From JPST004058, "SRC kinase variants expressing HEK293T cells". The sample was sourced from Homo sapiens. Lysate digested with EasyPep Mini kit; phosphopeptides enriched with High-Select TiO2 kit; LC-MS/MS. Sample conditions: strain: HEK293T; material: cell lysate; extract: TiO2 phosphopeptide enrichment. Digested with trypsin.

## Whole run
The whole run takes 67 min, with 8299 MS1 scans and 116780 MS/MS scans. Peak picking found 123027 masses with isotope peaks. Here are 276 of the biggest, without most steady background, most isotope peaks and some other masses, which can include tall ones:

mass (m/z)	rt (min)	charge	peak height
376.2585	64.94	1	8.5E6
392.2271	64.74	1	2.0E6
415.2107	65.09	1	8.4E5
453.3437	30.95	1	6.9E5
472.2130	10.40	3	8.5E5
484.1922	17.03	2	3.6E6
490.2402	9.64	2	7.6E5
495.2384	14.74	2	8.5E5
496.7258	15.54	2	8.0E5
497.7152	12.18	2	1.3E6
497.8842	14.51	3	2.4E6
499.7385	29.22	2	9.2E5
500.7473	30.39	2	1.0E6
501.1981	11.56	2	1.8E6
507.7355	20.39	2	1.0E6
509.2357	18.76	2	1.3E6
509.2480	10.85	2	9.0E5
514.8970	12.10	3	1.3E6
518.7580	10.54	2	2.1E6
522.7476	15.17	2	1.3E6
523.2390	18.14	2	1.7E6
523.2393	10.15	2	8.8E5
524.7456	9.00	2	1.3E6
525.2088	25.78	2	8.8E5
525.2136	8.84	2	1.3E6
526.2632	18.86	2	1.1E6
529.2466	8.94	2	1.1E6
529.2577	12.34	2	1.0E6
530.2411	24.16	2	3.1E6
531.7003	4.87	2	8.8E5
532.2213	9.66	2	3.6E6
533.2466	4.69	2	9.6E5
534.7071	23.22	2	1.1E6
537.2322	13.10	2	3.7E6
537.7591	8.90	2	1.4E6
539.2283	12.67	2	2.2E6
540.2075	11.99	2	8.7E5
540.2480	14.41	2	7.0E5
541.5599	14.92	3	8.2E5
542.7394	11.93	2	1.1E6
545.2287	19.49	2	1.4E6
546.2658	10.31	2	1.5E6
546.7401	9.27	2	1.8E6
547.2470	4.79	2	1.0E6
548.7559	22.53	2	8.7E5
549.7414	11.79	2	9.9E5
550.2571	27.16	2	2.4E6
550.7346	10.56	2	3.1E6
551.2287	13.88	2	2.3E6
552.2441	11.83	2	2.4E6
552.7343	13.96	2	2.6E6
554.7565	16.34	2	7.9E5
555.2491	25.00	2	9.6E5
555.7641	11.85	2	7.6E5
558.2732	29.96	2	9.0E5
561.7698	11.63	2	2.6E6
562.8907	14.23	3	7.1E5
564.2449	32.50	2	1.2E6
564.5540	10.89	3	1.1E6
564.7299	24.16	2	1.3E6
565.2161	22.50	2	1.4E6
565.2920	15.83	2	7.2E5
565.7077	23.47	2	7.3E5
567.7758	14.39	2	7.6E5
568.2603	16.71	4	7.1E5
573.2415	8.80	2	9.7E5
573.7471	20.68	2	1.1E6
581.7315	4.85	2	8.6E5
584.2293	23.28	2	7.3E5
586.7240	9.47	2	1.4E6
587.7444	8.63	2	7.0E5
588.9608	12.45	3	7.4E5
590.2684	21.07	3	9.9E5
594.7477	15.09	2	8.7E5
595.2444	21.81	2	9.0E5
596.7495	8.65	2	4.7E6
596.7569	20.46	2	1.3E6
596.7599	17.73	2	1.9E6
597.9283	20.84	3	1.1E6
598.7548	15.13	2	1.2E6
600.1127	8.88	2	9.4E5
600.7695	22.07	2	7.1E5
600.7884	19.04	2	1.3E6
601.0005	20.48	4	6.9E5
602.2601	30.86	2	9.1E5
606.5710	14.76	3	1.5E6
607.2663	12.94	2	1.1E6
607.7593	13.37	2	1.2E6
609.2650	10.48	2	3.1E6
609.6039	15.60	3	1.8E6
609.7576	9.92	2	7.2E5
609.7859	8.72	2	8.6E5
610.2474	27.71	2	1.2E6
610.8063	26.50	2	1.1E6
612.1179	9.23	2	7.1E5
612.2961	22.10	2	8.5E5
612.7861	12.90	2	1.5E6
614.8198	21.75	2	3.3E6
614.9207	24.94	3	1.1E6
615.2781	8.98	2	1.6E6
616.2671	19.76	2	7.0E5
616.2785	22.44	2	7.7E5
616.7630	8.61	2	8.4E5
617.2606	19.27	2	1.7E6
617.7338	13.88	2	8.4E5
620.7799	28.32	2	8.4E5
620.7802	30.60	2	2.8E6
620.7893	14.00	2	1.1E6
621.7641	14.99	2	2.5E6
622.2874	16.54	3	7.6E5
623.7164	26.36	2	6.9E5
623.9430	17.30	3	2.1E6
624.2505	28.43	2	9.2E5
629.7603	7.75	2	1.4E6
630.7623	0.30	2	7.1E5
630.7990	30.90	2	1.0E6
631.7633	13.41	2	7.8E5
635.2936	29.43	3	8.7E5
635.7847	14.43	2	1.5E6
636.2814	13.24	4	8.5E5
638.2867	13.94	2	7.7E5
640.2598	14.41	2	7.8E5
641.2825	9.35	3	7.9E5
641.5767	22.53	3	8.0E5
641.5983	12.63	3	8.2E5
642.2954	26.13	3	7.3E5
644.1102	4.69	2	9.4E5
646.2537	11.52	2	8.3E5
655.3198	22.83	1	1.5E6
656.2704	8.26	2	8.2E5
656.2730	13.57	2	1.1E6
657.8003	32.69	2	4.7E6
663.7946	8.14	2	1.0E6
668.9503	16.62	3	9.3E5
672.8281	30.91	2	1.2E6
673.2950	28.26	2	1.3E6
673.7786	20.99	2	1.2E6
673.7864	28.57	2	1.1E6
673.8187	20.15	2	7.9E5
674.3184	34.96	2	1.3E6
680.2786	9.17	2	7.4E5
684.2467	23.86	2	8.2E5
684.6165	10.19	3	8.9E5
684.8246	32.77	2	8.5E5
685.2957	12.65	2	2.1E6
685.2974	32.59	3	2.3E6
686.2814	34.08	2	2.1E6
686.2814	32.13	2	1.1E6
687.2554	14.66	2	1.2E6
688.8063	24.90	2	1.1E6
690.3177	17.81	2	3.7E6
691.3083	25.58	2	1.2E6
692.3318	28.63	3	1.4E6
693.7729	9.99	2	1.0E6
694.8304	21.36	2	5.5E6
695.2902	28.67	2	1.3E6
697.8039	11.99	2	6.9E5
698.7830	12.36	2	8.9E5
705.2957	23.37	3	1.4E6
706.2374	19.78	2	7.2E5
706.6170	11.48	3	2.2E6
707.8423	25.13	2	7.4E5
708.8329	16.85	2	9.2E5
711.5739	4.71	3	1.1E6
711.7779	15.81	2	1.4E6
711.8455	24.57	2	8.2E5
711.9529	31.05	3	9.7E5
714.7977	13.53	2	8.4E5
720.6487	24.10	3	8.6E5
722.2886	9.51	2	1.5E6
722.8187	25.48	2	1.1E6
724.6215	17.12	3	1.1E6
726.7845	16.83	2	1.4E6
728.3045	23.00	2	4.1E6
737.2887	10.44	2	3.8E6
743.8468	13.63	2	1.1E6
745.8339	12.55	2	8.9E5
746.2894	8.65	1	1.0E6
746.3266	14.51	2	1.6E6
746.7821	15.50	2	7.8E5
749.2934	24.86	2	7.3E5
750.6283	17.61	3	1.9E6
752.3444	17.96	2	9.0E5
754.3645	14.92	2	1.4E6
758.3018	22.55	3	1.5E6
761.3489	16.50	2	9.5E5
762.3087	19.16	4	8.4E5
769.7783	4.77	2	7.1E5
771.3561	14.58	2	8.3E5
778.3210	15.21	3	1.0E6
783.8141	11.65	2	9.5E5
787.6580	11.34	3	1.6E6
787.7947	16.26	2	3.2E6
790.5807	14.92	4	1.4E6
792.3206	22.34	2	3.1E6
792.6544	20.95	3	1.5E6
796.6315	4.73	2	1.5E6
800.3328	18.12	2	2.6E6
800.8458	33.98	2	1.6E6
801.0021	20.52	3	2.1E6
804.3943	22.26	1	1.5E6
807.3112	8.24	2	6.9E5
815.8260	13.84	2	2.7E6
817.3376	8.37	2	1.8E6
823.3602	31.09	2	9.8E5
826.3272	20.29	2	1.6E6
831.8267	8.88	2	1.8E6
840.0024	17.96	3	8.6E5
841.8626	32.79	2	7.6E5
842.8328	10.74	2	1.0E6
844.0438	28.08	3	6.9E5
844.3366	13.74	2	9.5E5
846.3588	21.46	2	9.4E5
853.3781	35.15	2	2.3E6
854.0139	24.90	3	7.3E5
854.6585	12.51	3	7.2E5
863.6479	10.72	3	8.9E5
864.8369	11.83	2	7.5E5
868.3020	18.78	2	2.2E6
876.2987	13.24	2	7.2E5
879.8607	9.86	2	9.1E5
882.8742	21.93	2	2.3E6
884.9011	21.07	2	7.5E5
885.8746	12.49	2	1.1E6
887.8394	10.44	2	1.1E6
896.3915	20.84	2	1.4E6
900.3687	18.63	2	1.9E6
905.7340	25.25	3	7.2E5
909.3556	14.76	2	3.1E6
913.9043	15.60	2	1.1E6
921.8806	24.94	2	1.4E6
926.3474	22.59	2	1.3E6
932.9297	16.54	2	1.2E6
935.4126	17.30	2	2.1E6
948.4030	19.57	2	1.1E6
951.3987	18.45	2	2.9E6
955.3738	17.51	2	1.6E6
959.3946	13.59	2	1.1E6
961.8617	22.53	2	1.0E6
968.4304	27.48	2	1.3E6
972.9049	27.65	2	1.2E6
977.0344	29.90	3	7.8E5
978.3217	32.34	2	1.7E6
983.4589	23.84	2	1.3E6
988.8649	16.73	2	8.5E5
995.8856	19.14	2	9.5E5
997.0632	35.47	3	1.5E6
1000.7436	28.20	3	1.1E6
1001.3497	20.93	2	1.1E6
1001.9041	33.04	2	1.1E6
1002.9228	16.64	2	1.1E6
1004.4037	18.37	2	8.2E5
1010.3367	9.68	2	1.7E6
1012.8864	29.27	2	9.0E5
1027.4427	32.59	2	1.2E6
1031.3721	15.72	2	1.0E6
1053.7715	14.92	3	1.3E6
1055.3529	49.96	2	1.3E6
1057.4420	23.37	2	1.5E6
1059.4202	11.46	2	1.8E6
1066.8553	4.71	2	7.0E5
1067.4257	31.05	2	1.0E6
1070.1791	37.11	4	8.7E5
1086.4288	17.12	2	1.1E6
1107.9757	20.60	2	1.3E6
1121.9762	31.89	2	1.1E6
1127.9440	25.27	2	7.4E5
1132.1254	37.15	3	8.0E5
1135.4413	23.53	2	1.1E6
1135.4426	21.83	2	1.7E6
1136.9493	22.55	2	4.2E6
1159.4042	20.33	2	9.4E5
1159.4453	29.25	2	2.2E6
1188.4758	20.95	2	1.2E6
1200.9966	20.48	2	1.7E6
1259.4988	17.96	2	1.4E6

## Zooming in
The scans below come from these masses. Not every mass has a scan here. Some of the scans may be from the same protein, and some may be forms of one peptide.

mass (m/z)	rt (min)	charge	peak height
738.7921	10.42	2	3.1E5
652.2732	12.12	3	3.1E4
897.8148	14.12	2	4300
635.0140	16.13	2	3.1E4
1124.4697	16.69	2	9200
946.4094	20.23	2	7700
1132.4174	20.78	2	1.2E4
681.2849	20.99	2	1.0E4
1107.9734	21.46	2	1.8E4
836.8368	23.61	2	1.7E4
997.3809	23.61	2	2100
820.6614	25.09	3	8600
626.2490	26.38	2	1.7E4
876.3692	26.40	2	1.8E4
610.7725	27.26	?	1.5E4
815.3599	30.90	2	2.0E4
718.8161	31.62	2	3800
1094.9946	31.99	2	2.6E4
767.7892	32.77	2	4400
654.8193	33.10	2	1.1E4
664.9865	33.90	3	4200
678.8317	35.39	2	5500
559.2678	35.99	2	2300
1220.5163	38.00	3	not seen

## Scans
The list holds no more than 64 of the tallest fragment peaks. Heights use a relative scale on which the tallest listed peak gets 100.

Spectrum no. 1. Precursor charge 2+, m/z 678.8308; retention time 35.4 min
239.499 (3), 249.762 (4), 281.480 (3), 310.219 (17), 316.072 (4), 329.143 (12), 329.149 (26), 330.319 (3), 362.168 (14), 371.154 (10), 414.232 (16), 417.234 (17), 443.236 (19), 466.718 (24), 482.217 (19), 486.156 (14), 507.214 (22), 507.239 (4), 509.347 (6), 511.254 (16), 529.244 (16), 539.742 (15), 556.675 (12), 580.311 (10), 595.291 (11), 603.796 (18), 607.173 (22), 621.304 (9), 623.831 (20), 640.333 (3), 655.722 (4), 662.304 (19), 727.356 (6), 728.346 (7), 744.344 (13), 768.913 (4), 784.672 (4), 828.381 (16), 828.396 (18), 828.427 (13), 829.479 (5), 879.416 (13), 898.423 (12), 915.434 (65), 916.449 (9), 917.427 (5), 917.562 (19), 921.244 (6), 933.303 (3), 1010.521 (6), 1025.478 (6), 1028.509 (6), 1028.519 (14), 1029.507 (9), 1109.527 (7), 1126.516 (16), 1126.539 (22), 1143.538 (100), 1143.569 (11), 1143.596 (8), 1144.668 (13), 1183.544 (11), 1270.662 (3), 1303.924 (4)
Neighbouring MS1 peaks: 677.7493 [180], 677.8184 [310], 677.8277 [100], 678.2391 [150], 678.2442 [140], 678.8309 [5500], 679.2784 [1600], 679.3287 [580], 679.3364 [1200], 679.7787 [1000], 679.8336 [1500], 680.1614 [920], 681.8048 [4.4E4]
Assignment: NVDLSTFYQNR
Estimated confidence: 99%
Peak identities:
* 727.356 = y5+
* 828.396 = y6+
* 915.434 = y7+
* 1028.519 = y8+
* 1143.538 = y9+
* 329.143 = b3+
* 898.423 = y7-NH3+
* 1010.521 = y8-H2O+
* 1126.516 = y9-NH3+
* 511.254 = b5-H2O+

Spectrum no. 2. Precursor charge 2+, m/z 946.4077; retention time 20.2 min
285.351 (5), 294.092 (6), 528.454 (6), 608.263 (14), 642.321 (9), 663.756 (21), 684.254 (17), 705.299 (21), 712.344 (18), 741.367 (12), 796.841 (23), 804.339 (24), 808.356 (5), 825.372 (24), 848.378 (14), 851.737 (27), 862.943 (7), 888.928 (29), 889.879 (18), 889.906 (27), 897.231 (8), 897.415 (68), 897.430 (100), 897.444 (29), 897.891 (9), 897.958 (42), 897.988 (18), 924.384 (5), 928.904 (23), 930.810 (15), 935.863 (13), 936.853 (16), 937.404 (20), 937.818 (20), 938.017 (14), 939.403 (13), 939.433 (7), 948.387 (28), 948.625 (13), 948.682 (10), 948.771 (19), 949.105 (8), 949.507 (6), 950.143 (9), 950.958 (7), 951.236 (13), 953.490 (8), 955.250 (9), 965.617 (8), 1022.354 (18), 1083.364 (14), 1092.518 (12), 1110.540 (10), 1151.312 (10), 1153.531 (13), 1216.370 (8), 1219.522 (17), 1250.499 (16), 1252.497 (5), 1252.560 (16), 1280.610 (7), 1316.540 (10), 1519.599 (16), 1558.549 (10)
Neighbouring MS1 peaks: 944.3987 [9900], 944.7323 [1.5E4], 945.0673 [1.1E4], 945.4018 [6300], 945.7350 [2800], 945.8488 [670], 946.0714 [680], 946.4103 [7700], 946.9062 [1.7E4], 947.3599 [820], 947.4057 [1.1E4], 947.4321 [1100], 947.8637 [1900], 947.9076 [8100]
Assignment: unassigned

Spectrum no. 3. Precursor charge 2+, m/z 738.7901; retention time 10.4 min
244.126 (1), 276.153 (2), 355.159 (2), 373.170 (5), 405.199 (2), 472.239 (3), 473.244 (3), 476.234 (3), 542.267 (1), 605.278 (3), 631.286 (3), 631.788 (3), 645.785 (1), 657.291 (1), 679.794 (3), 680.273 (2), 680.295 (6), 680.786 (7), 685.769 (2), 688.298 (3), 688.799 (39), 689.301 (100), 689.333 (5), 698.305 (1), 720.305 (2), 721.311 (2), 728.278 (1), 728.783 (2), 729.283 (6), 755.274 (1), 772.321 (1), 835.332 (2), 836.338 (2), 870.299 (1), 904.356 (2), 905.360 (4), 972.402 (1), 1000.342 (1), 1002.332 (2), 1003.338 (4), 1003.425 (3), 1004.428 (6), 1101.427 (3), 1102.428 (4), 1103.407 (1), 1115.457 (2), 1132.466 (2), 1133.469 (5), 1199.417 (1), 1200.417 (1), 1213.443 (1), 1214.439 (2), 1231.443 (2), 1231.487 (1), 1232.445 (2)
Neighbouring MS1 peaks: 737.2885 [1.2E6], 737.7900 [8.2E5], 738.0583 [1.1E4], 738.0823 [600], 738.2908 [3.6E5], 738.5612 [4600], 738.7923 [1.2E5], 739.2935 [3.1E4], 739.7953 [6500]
Assignment: DKEMDVGT[Phospho]DEEK selected as M+1
Estimated confidence: 50%
Peak identities:
* 276.153 = y2+
* 405.199 = y3+
* 1103.407 = y9+
* 1232.445 = y10+
* 244.126 = b2+
* 373.170 = b3+
* 1200.417 = b10+
* 1214.439 = y10-H2O+
* 631.788 = y11-H3PO4++
* 355.159 = b3-H2O+
* 1102.428 = b10-H3PO4+
* 1231.487 = b11-H3PO4+
* 689.301 = prec-H3PO4++
* 729.283 = prec-H2O++

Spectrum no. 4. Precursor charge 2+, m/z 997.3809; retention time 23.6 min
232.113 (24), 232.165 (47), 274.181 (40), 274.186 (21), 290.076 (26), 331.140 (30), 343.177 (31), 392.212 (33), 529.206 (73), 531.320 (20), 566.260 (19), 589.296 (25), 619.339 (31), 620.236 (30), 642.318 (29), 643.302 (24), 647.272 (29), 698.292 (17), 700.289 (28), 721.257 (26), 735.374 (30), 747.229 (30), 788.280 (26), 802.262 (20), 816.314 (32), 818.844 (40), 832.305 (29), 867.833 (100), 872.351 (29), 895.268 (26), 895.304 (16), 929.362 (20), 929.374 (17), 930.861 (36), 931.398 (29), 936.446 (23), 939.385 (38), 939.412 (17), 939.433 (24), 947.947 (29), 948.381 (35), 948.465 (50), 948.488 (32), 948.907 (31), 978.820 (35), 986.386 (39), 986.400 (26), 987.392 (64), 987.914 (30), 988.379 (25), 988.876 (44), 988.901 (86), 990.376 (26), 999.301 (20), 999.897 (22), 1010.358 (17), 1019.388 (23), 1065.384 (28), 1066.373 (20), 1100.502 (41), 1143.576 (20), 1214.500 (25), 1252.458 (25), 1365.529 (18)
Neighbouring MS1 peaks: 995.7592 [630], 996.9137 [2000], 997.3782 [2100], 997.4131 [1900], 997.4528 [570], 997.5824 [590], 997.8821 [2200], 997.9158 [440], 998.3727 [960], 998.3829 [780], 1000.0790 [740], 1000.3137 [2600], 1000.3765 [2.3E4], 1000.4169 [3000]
Assignment: C[Carbamidomethyl]VAC[Carbamidomethyl]EC[Carbamidomethyl]DLGGSSS[Phospho]GAEVR
Estimated confidence: 80%
Competing matches: C[Carbamidomethyl]VAC[Carbamidomethyl]EC[Carbamidomethyl]DLGGSS[Phospho]SGAEVR, 15%; C[Carbamidomethyl]VAC[Carbamidomethyl]EC[Carbamidomethyl]DLGGS[Phospho]SSGAEVR, 5%
Same sequence; the site is what is uncertain.
Peak identities, assuming the first:
* 274.186 = y2+
* 698.292 = y6+
* 872.351 = y8+
* 929.374 = y9+
* 986.400 = y10+
* 1214.500 = y12+
* 832.305 = y15++
* 867.833 = y16++
* 331.140 = b3+
* 895.268 = b7+
* 1065.384 = b9+
* 818.844 = y16-H3PO4++
* 232.113 = a2+
* 948.381 = prec-H3PO4++
* 988.379 = prec-H2O++
* 988.876 = prec-NH3++

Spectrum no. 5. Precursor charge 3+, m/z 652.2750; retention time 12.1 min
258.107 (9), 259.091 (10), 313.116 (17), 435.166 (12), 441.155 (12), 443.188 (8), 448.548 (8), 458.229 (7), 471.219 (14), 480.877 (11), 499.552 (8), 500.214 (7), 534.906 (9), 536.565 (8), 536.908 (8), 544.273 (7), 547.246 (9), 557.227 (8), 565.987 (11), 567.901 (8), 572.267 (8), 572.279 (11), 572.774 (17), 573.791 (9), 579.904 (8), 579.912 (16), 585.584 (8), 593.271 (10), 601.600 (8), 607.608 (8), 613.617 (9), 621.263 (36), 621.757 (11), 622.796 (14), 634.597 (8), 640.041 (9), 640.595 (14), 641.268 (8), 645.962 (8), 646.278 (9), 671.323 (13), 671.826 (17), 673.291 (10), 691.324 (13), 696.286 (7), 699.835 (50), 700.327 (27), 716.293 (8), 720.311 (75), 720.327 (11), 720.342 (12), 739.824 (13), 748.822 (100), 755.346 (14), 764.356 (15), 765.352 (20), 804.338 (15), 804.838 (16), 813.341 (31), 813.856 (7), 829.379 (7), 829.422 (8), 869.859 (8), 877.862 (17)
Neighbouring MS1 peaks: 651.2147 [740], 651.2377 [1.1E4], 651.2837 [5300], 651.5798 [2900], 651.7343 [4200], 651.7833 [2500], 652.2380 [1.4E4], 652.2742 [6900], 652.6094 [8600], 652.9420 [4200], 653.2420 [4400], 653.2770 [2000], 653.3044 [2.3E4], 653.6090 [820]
Assignment: EAEEGPTGASESQDS[Phospho]PRK
Estimated confidence: 65%
Competing matches: EAEEGPTGASES[Phospho]QDSPRK, 15%; EAEEGPTGAS[Phospho]ESQDSPRK, 10%
Same sequence; the site is what is uncertain.
Peak identities, assuming the first:
* 557.227 = y9++
* 621.263 = y11++
* 720.311 = y13++
* 748.822 = y14++
* 813.341 = y15++
* 877.862 = y16++
* 622.796 = y12-H3PO4++
* 671.323 = y13-H3PO4++
* 699.835 = y14-H3PO4++
* 764.356 = y15-H3PO4++
* 804.338 = y15-H2O++
* 696.286 = b7-H2O+
* 259.091 = EE internal
* 671.826 = y13-H3PO4++ iso1
* 804.838 = y15-H2O++ iso1

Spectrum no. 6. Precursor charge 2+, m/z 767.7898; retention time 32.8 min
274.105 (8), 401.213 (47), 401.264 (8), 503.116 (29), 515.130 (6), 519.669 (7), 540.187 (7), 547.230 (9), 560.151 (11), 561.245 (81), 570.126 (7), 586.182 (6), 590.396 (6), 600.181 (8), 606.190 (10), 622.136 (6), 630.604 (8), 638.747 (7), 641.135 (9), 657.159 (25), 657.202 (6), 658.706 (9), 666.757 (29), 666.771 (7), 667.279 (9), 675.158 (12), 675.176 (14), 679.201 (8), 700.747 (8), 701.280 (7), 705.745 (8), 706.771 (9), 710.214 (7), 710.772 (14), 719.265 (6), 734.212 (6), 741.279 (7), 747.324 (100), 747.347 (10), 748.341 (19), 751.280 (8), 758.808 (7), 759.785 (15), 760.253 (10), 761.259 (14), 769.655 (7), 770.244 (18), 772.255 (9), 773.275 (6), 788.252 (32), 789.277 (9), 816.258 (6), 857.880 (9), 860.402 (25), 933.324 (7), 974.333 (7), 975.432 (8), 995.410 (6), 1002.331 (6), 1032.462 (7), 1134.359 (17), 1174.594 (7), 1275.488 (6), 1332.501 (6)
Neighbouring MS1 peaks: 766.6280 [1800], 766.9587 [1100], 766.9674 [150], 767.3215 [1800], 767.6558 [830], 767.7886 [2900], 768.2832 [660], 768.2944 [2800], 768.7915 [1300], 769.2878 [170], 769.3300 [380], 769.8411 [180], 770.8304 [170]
Assignment: DSGY[Phospho]GDIWC[Carbamidomethyl]PER
Estimated confidence: 99%
Peak identities:
* 401.213 = y3+
* 561.245 = y4+
* 747.324 = y5+
* 860.402 = y6+
* 975.432 = y7+
* 1032.462 = y8+
* 1275.488 = y9+
* 1332.501 = y10+
* 666.757 = y10++
* 503.116 = b4+
* 675.158 = b6+
* 788.252 = b7+
* 974.333 = b8+
* 1134.359 = b9+
* 701.280 = y11-H2O++
* 657.159 = b6-H2O+
* 770.244 = b7-H2O+
* 760.253 = a7+

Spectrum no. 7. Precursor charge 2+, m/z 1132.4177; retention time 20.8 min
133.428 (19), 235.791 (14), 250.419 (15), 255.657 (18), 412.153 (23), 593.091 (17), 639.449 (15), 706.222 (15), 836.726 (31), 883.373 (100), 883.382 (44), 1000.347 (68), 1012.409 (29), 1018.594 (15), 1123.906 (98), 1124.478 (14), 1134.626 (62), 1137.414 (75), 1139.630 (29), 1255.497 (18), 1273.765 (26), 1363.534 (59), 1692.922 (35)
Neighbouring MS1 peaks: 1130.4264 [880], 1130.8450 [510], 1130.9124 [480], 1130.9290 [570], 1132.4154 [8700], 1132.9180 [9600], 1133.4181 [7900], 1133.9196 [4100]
Assignment: GLGEHEMEEDEEDY[Phospho]ESSAK
Estimated confidence: 45%
Competing matches: GLGEHEMEEDEEDYES[Phospho]SAK, 5%
Same sequence; the site is what is uncertain.
Peak identities, assuming the first:
* 1137.414 = y9+
* 883.373 = b8+
* 1012.409 = b9+
* 1123.906 = prec-NH3++

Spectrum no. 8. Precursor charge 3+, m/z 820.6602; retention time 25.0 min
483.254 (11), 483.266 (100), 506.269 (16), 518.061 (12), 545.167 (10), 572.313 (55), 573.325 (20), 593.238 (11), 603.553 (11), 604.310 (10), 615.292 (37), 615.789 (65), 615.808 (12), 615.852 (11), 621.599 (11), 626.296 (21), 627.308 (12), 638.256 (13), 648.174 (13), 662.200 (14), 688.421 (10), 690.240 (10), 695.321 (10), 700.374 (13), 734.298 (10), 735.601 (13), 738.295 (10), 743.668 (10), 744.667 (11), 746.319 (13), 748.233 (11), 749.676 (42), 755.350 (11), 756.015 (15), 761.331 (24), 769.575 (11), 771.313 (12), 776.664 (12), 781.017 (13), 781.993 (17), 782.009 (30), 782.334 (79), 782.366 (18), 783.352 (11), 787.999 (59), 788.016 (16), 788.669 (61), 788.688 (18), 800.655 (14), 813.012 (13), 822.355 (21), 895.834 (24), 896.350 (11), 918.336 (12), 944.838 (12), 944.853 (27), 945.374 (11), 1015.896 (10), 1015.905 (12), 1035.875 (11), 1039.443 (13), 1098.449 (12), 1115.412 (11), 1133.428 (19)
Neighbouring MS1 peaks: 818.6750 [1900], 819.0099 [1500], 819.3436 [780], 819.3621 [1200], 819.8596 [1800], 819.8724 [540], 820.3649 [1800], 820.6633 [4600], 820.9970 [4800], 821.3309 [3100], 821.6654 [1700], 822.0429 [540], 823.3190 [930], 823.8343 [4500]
Assignment: EHYPVSS[Phospho]PSS[Phospho]PS[Phospho]PPAQPGGVSR
Estimated confidence: 25%
Competing matches: EHYPVS[Phospho]S[Phospho]PSSPS[Phospho]PPAQPGGVSR, 20%; EHYPVS[Phospho]SPSS[Phospho]PS[Phospho]PPAQPGGVSR, 10%; EHYPVSS[Phospho]PS[Phospho]SPS[Phospho]PPAQPGGVSR, 10%
Same sequence; the site is what is uncertain.
Peak identities, assuming the first:
* 572.313 = y6+
* 700.374 = y7+
* 483.266 = y10++
* 615.292 = y12++
* 1015.905 = y19++
* 626.296 = b5+
* 748.233 = b12++
* 944.838 = b16++
* 695.321 = b6-H2O+
* 1133.428 = b10-H3PO4+
* 895.834 = b16-H3PO4++
* 787.999 = prec-H3PO4+++

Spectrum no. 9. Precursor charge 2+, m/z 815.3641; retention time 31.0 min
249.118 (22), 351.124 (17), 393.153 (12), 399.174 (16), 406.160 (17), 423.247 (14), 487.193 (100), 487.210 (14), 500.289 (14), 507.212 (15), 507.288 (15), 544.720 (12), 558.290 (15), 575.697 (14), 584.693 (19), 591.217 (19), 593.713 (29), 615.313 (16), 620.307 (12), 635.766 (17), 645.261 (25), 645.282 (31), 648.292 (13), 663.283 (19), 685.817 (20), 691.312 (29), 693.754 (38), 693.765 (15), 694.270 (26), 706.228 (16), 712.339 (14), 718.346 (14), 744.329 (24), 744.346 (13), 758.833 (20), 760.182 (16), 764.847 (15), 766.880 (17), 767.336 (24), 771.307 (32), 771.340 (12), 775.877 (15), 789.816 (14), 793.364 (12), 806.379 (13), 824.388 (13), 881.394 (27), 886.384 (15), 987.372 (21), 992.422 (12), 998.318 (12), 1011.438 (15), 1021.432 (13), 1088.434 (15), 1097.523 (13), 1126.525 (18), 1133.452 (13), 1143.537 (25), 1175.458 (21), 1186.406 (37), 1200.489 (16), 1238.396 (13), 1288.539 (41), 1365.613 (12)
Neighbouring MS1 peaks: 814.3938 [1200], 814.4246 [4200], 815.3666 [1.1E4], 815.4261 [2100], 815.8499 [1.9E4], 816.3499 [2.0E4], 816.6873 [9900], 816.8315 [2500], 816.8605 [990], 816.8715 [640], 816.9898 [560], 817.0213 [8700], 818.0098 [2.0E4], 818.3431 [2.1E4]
Assignment: TFEELEHVSAPY[Phospho]K
Estimated confidence: 99%
Peak identities:
* 487.193 = y3+
* 645.261 = y5+
* 744.329 = y6+
* 881.394 = y7+
* 691.312 = y11++
* 764.847 = y12++
* 507.212 = b4+
* 886.384 = b7+
* 1143.537 = b10+
* 992.422 = y8-H2O+
* 406.160 = FEE internal

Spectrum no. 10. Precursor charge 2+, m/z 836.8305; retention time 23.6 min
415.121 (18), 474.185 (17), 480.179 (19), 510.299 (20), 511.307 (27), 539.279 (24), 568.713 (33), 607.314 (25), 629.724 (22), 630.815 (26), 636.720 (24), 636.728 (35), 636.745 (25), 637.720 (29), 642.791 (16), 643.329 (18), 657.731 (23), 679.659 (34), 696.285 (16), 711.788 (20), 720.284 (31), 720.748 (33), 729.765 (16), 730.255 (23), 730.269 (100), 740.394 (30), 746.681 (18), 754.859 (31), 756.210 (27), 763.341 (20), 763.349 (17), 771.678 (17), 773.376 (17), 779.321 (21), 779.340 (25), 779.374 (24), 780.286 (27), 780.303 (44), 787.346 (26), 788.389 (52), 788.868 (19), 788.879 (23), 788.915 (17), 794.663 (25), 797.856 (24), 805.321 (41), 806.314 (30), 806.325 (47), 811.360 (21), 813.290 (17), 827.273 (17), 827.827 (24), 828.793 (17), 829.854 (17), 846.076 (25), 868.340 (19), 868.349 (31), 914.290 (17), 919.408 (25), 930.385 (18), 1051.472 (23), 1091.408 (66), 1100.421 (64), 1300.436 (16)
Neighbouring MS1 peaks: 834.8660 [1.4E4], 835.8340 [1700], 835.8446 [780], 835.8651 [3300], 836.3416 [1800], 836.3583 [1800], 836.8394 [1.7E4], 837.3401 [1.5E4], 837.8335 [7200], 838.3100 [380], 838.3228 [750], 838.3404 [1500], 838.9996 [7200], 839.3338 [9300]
Assignment: LTWHS[Phospho]YPSEDDDK
Estimated confidence: 50%
Competing matches: LTWHSY[Phospho]PSEDDDK, 35%
Same sequence; the site is what is uncertain.
Peak identities, assuming the first:
* 805.321 = y7+
* 636.728 = y10++
* 729.765 = y11++
* 780.286 = y12++
* 868.340 = b6+
* 474.185 = y4-H2O+
* 827.827 = prec-H2O++

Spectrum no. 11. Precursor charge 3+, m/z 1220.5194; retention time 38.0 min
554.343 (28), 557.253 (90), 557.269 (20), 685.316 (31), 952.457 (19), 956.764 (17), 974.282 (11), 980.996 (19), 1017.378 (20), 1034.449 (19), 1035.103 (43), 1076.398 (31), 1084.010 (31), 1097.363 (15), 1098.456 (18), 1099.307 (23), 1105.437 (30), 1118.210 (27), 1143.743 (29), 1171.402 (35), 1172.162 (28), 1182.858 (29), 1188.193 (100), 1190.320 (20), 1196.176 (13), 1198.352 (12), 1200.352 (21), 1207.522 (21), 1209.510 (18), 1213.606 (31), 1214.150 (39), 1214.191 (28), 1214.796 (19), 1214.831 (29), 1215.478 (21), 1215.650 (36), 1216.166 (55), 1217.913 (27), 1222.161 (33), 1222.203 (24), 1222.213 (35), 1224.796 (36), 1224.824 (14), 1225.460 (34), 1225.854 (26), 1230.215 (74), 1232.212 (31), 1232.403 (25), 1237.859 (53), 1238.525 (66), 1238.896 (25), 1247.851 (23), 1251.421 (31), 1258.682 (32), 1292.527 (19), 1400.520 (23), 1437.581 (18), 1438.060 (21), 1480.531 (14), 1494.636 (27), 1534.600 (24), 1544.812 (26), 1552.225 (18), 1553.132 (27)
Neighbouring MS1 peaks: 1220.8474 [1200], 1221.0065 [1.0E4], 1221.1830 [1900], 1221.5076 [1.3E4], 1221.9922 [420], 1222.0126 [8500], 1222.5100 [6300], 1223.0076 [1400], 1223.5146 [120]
Assignment: no confident match

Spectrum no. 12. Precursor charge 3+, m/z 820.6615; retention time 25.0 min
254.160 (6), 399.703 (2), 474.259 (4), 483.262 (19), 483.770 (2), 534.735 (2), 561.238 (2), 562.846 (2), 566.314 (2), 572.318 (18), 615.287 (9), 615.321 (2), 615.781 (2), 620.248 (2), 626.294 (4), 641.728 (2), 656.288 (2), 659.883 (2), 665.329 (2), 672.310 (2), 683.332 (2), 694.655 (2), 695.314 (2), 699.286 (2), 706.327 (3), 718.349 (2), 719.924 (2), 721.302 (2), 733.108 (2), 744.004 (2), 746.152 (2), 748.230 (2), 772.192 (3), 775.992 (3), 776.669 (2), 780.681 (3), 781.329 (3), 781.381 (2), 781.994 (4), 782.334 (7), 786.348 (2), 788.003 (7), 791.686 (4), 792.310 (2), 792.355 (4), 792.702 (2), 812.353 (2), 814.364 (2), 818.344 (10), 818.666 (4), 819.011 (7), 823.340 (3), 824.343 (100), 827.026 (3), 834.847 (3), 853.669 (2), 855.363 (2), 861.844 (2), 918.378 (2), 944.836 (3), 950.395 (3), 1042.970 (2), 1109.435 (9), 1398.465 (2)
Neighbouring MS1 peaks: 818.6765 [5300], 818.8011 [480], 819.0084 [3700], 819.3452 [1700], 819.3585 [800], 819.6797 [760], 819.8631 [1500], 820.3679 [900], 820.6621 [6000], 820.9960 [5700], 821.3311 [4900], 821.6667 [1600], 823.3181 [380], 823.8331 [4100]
Assignment: EHYPVSS[Phospho]PSS[Phospho]PS[Phospho]PPAQPGGVSR
Estimated confidence: 35%
Competing matches: EHYPVS[Phospho]SPSS[Phospho]PS[Phospho]PPAQPGGVSR, 15%; EHYPVSS[Phospho]PS[Phospho]SPS[Phospho]PPAQPGGVSR, 10%
Same sequence; the site is what is uncertain.
Peak identities, assuming the first:
* 572.318 = y6+
* 483.262 = y10++
* 615.287 = y12++
* 626.294 = b5+
* 748.230 = b12++
* 944.836 = b16++
* 474.259 = y10-H2O++
* 695.314 = b6-H2O+
* 788.003 = prec-H3PO4+++

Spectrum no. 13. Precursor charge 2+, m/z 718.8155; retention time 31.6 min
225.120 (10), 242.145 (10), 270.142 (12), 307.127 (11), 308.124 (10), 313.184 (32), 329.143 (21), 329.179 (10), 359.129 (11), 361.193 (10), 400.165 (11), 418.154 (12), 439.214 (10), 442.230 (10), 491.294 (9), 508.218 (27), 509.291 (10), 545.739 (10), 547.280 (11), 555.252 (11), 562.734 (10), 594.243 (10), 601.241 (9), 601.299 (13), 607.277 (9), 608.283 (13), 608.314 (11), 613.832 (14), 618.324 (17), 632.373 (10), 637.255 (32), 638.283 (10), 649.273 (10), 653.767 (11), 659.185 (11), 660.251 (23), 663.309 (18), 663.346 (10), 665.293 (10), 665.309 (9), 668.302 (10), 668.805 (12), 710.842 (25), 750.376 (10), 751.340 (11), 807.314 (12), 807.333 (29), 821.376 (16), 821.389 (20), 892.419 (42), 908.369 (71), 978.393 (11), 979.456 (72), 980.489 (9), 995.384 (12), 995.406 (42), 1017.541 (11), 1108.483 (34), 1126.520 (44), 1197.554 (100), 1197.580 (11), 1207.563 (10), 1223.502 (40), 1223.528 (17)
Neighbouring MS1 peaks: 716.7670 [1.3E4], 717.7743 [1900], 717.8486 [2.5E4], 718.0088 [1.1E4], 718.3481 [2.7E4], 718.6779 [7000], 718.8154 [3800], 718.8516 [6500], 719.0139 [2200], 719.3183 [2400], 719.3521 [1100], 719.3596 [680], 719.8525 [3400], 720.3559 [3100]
Compared with scan 1, the neutral mass is about 79.97 Da heavier. Recurring here: scan 1's b3+. Shifted by that mass: that scan's y5+ to 807.314, y6+ to 908.369, y7+ to 995.406, y8+ to 1108.483, y9+ to 1223.502.
Assignment: NVDLSTFY[Phospho]QNR
Estimated confidence: 99%
Peak identities:
* 660.251 = y4+
* 807.314 = y5+
* 908.369 = y6+
* 995.406 = y7+
* 1108.483 = y8+
* 1223.502 = y9+
* 329.143 = b3+
* 442.230 = b4+
* 545.739 = y8-H2O++

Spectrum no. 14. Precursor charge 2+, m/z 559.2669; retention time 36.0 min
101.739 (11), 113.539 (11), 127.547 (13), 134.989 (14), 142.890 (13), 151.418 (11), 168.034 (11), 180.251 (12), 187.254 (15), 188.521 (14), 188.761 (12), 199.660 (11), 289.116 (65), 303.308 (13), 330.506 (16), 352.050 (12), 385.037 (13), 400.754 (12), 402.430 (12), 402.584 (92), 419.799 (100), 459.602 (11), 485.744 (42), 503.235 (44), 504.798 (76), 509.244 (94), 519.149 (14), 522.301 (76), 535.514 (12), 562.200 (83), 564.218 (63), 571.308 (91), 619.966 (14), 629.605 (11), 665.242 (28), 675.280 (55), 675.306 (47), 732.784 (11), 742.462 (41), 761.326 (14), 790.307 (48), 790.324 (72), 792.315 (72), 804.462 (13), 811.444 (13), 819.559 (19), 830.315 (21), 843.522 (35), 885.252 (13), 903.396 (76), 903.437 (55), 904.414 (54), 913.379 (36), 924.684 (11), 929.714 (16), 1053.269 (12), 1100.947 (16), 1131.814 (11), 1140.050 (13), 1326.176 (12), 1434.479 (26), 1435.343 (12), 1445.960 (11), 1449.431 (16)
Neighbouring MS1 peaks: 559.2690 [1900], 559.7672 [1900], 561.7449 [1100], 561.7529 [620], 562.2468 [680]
Assignment: TLLDISGY[Phospho]R
Estimated confidence: 90%
Peak identities:
* 562.200 = y4+
* 675.280 = y5+
* 790.307 = y6+
* 903.396 = y7+

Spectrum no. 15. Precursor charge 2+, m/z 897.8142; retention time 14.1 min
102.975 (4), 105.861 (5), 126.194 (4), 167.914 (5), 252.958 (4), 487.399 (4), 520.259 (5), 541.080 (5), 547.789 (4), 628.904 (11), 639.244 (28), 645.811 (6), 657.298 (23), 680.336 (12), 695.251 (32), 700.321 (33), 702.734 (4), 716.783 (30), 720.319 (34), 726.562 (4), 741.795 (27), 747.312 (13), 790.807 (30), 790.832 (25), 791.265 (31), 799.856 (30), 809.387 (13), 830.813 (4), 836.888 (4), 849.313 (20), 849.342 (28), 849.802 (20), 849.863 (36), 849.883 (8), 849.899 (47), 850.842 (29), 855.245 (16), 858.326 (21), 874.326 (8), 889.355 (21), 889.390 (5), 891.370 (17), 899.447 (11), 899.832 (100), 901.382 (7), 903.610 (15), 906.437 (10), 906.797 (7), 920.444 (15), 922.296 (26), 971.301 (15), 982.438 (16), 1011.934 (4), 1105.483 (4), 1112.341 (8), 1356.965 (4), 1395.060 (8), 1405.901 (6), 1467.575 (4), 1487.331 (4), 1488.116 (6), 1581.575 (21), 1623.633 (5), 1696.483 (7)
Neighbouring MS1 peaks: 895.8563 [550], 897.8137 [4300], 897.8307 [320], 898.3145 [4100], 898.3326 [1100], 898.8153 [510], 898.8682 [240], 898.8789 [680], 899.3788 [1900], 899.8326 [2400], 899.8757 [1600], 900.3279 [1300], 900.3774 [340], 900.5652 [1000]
Assignment: unidentified

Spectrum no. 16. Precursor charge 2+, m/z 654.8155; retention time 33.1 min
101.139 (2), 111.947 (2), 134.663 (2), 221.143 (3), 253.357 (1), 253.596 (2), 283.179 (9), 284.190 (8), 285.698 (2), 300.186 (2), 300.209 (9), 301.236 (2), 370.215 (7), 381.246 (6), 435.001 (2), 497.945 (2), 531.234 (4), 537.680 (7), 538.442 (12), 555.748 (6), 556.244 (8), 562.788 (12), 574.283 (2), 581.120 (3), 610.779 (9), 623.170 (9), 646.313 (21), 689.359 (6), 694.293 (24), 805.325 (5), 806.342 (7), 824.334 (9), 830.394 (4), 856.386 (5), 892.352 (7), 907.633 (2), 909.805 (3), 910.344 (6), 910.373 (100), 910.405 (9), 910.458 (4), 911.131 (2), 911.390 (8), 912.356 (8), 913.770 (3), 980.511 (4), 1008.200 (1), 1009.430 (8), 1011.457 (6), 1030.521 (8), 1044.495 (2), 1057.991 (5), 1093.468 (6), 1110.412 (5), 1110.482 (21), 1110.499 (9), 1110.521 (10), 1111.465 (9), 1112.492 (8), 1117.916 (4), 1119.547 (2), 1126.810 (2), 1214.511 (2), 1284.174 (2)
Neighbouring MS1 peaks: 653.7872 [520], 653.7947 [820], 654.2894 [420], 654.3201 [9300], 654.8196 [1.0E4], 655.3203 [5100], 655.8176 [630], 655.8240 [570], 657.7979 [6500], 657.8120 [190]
Assignment: VVTVSEYY[Phospho]LR
Estimated confidence: 95%
Competing matches: VVTVSEY[Phospho]YLR, 5%
Same sequence; the site is what is uncertain.
Peak identities, assuming the first:
* 531.234 = y3+
* 694.293 = y4+
* 910.373 = y6+
* 1009.430 = y7+
* 1110.482 = y8+
* 555.748 = y8++
* 300.186 = b3+
* 805.325 = y5-H2O+
* 892.352 = y6-H2O+
* 1093.468 = y8-NH3+
* 381.246 = b4-H2O+
* 646.313 = prec-NH3++
* 623.170 = SEYY[Phospho] internal

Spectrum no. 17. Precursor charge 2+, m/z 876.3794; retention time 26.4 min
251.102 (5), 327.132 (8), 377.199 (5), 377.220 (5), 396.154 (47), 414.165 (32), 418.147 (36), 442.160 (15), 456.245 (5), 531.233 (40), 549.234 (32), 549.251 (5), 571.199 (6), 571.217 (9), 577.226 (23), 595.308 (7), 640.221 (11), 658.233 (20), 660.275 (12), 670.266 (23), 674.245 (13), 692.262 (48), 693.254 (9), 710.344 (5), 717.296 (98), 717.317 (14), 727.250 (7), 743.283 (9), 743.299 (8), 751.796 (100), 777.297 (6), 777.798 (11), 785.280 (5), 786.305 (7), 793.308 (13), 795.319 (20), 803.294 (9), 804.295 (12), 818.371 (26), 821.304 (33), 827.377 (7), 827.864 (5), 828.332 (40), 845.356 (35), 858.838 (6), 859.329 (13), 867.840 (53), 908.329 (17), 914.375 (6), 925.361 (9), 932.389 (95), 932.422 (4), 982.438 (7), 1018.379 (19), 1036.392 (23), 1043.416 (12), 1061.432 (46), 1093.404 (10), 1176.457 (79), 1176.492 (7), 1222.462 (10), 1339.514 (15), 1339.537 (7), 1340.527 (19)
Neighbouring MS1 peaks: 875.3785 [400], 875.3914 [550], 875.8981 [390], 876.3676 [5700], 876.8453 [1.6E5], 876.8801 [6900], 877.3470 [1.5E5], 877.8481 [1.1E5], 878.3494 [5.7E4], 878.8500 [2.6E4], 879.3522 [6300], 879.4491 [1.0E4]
Assignment: no reliable match

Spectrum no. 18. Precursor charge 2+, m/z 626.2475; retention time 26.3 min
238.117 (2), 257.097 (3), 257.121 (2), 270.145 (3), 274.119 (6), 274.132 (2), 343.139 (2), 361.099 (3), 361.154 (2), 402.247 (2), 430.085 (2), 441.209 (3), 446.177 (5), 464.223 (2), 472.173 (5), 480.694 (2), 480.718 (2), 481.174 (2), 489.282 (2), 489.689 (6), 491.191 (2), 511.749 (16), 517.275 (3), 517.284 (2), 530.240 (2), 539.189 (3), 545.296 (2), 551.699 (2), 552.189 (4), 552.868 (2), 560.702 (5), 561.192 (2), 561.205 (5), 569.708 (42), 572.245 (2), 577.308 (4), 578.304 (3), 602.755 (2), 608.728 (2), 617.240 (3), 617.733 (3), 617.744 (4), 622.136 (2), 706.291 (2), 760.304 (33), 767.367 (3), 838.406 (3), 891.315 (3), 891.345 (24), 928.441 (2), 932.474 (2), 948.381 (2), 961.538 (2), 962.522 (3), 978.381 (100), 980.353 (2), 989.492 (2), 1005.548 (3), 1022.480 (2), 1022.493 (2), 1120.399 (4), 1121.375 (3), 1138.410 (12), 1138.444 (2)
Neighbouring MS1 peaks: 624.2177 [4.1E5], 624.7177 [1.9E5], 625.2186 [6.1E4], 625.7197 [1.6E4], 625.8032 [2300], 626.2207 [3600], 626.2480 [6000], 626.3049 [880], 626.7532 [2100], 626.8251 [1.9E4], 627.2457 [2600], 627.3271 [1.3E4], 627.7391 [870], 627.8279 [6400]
Assignment: IC[Carbamidomethyl]SMY[Phospho]DNLR
Estimated confidence: 99%
Peak identities:
* 402.247 = y3+
* 517.275 = y4+
* 760.304 = y5+
* 891.345 = y6+
* 446.177 = y6++
* 978.381 = y7+
* 489.689 = y7++
* 1138.410 = y8+
* 569.708 = y8++
* 361.154 = b3+
* 481.174 = y7-NH3++
* 1120.399 = y8-H2O+
* 1121.375 = y8-NH3+
* 560.702 = y8-H2O++
* 561.192 = y8-NH3++
* 617.240 = prec-H2O++
* 617.733 = prec-NH3++
* 561.205 = y8-H2O++ iso1

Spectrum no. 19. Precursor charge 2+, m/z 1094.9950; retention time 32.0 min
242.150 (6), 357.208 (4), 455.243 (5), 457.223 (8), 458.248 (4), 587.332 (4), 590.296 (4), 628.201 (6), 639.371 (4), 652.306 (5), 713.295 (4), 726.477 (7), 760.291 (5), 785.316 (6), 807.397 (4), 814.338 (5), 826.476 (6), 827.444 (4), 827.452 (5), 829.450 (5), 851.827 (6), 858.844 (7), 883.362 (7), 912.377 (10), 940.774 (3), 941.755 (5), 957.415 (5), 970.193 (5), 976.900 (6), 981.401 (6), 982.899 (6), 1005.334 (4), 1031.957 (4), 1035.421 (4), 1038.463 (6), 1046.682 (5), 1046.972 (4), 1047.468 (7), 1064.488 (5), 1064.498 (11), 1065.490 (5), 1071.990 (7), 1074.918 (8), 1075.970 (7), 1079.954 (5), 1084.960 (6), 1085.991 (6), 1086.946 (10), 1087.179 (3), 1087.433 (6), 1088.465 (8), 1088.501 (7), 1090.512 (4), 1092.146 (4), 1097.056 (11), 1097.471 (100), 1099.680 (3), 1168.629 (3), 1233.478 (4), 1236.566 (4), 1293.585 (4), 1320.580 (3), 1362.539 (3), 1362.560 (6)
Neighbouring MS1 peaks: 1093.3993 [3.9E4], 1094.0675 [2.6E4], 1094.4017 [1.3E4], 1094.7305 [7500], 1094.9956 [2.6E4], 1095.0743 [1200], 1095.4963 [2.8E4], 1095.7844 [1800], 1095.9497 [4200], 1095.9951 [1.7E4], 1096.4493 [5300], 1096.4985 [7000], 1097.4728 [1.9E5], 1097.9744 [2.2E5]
Assignment: KVEEVLEEEEEEY[Phospho]VVEK
Estimated confidence: 90%
Peak identities:
* 1233.478 = y9+
* 1362.539 = y10+
* 981.401 = y15++
* 357.208 = b3+
* 827.452 = b7+
* 957.415 = b15++
* 1087.433 = y8-NH3+
* 1085.991 = prec-H2O++

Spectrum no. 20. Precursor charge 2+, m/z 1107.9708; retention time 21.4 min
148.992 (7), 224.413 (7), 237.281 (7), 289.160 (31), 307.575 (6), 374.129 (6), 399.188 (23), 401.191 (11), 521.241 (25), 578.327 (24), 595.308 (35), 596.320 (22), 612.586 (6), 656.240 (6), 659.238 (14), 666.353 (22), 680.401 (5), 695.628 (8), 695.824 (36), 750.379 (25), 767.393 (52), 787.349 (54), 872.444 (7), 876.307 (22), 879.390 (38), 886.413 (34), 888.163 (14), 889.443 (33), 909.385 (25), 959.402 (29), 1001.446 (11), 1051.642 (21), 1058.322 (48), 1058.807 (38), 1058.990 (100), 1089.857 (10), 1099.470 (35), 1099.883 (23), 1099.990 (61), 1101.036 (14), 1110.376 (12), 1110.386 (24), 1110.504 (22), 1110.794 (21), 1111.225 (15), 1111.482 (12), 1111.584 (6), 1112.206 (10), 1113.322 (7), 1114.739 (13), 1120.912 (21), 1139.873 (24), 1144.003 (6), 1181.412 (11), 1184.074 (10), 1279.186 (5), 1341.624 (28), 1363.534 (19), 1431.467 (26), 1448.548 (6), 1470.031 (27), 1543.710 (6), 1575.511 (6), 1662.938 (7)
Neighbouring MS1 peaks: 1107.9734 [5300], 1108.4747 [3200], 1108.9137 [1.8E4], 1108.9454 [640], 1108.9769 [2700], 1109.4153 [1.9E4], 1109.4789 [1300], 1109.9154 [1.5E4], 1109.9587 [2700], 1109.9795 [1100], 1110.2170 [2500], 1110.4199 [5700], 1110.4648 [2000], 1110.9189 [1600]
Assignment: PAETPVATSPTATDSTSGDS[Phospho]SR
Estimated confidence: 15%
Competing matches: PAETPVATSPTATDSTSGDSS[Phospho]R, 15%; PAETPVATSPTATDS[Phospho]TSGDSSR, 5%; PAETPVATSPTATDSTS[Phospho]GDSSR, 5%
Same sequence; the site is what is uncertain.
Peak identities, assuming the first:
* 876.307 = y8+
* 1448.548 = y14+
* 959.402 = y19++
* 399.188 = b4+
* 595.308 = b6+
* 666.353 = b7+
* 767.393 = b8+
* 1058.990 = prec-H3PO4++
* 1099.470 = prec-NH3++

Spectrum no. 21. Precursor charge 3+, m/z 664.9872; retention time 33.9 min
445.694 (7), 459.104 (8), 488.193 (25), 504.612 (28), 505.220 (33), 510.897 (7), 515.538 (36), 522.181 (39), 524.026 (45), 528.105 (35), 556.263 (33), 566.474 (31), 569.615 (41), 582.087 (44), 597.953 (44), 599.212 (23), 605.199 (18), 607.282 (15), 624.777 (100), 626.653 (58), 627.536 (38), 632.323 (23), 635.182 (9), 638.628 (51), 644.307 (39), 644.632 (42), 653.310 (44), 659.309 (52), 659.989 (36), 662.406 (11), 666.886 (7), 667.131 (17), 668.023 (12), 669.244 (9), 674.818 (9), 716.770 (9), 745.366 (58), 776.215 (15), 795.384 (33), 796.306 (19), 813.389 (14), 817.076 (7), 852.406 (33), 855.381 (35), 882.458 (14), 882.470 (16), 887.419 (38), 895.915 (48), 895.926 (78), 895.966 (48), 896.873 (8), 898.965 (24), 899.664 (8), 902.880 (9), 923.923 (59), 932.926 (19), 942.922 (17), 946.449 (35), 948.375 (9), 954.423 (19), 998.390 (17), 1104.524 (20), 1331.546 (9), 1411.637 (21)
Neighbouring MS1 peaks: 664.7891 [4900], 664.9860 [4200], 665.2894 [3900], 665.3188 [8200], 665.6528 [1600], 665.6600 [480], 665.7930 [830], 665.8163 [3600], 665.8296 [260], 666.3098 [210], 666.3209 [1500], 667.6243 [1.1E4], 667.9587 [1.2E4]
Assignment: TTSNTLHY[Phospho]IHIEQLDK
Estimated confidence: 99%
Peak identities:
* 632.323 = y5+
* 882.470 = y7+
* 795.384 = y12++
* 852.406 = y13++
* 895.926 = y14++
* 946.449 = y15++
* 505.220 = b5+
* 998.390 = b8+
* 624.777 = b10++
* 923.923 = b15++
* 887.419 = y14-NH3++
* 488.193 = b5-NH3+
* 659.309 = prec-NH3+++

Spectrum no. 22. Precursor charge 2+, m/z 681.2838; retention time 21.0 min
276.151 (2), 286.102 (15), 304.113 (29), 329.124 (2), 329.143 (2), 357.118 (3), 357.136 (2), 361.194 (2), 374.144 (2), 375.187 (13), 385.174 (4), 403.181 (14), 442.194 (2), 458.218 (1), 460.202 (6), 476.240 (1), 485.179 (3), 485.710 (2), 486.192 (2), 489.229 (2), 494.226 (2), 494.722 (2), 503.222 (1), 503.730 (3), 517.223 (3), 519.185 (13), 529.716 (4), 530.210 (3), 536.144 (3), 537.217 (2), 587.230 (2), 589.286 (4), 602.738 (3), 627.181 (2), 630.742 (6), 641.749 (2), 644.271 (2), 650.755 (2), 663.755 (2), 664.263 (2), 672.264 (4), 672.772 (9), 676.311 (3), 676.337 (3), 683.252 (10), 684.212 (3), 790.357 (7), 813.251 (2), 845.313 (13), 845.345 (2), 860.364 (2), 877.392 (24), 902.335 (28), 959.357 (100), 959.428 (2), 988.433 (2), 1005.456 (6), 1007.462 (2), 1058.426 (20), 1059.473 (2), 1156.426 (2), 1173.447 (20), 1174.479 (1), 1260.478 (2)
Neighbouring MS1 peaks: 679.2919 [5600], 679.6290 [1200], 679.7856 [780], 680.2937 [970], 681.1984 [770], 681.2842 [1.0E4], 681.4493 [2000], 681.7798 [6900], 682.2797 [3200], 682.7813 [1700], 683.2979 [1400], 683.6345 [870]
Assignment: Y[Phospho]LQSNSNNWR
Estimated confidence: 99%
Peak identities:
* 361.194 = y2+
* 589.286 = y4+
* 676.311 = y5+
* 790.357 = y6+
* 877.392 = y7+
* 1005.456 = y8+
* 503.222 = y8++
* 357.118 = b2+
* 485.179 = b3+
* 458.218 = y3-NH3+
* 860.364 = y7-NH3+
* 988.433 = y8-NH3+
* 494.226 = y8-H2O++
* 494.722 = y8-NH3++
* 329.124 = a2+
* 672.772 = prec-NH3++

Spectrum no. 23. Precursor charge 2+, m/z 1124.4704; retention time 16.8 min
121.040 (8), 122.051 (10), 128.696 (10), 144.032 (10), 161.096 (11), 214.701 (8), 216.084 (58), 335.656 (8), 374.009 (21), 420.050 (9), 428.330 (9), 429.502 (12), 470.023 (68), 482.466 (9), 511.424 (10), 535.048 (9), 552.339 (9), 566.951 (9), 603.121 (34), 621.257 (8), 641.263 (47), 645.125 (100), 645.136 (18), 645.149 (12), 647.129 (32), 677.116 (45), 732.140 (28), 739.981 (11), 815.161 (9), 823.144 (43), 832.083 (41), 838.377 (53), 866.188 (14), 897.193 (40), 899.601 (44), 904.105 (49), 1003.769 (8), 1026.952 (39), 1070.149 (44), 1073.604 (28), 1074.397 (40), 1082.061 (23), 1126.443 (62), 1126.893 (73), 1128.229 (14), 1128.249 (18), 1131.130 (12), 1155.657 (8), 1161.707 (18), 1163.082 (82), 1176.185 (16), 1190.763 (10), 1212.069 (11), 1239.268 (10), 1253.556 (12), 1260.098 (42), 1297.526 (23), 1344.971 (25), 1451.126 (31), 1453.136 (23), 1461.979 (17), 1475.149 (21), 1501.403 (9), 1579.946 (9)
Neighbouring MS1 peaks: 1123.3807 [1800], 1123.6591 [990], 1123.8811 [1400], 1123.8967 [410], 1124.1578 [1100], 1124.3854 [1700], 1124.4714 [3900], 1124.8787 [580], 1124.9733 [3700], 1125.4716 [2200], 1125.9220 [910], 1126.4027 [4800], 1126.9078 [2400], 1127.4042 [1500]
Assignment: GHTDTEGRPPS[Phospho]PPPTST[Phospho]PEK
Estimated confidence: 15%
Competing matches: GHTDTEGRPPS[Phospho]PPPTS[Phospho]TPEK, 10%; GHT[Phospho]DTEGRPPSPPPTST[Phospho]PEK, 5%; GHT[Phospho]DTEGRPPSPPPTS[Phospho]TPEK, 5%
Same sequence; the site is what is uncertain.
Peak identities, assuming the first:
* 1297.526 = y11+
* 641.263 = b6+

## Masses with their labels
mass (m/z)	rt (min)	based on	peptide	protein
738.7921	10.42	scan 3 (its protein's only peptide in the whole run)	DKEMDVGT[Phospho]DEEK selected as M+1 (uncertain)	HSP90B2P, if the peptide is right (rests on one peptide)
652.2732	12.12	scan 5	EAEEGPTGASESQDS[Phospho]PRK (site uncertain)	SH3PXD2A
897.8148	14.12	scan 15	no label	-
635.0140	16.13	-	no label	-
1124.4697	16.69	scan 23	GHTDTEGRPPS[Phospho]PPPTST[Phospho]PEK (only a guess)	HSF1, if the peptide is right
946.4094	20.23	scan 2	no label	-
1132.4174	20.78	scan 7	GLGEHEMEEDEEDY[Phospho]ESSAK (only a guess)	LNPEP, if the peptide is right
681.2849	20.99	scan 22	Y[Phospho]LQSNSNNWR	HUWE1
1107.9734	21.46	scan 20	PAETPVATSPTATDSTSGDS[Phospho]SR (only a guess)	RAD23B, if the peptide is right
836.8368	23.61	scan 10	LTWHS[Phospho]YPSEDDDK (site uncertain)	CBX1
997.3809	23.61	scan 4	C[Carbamidomethyl]VAC[Carbamidomethyl]EC[Carbamidomethyl]DLGGSSS[Phospho]GAEVR (site uncertain)	LMO7
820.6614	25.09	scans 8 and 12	EHYPVSS[Phospho]PSS[Phospho]PS[Phospho]PPAQPGGVSR (only a guess)	ANKRD17, if the peptide is right
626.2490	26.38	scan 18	IC[Carbamidomethyl]SMY[Phospho]DNLR	PATL1
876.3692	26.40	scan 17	no label	-
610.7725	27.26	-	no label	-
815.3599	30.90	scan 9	TFEELEHVSAPY[Phospho]K	SRBD1
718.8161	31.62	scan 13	NVDLSTFY[Phospho]QNR	TOMM70
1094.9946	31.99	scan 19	KVEEVLEEEEEEY[Phospho]VVEK	CBX1
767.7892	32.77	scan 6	DSGY[Phospho]GDIWC[Carbamidomethyl]PER	LMO7
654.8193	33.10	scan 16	VVTVSEYY[Phospho]LR (site uncertain)	GPKOW
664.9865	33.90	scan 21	TTSNTLHY[Phospho]IHIEQLDK	HUWE1
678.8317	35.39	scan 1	NVDLSTFYQNR	TOMM70
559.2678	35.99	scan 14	TLLDISGY[Phospho]R	SAMD4A
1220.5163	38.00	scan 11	no label	-

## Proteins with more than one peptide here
- Scans 4 and 6: 2 peptides of LIM domain only protein 7 (LMO7, Q8WWI1). These scans cover residues 220-231 and 1643-1660 of its 1683 residues.
- Scans 10 and 19: 2 peptides of Chromobox protein homolog 1 (CBX1, P83916). These scans cover residues 9-25 and 168-180 of its 185 residues.
- Scans 21 and 22: 2 peptides of E3 ubiquitin-protein ligase HUWE1 (HUWE1, Q7Z6Z7). These scans cover residues 216-231 and 1609-1618 of its 4374 residues.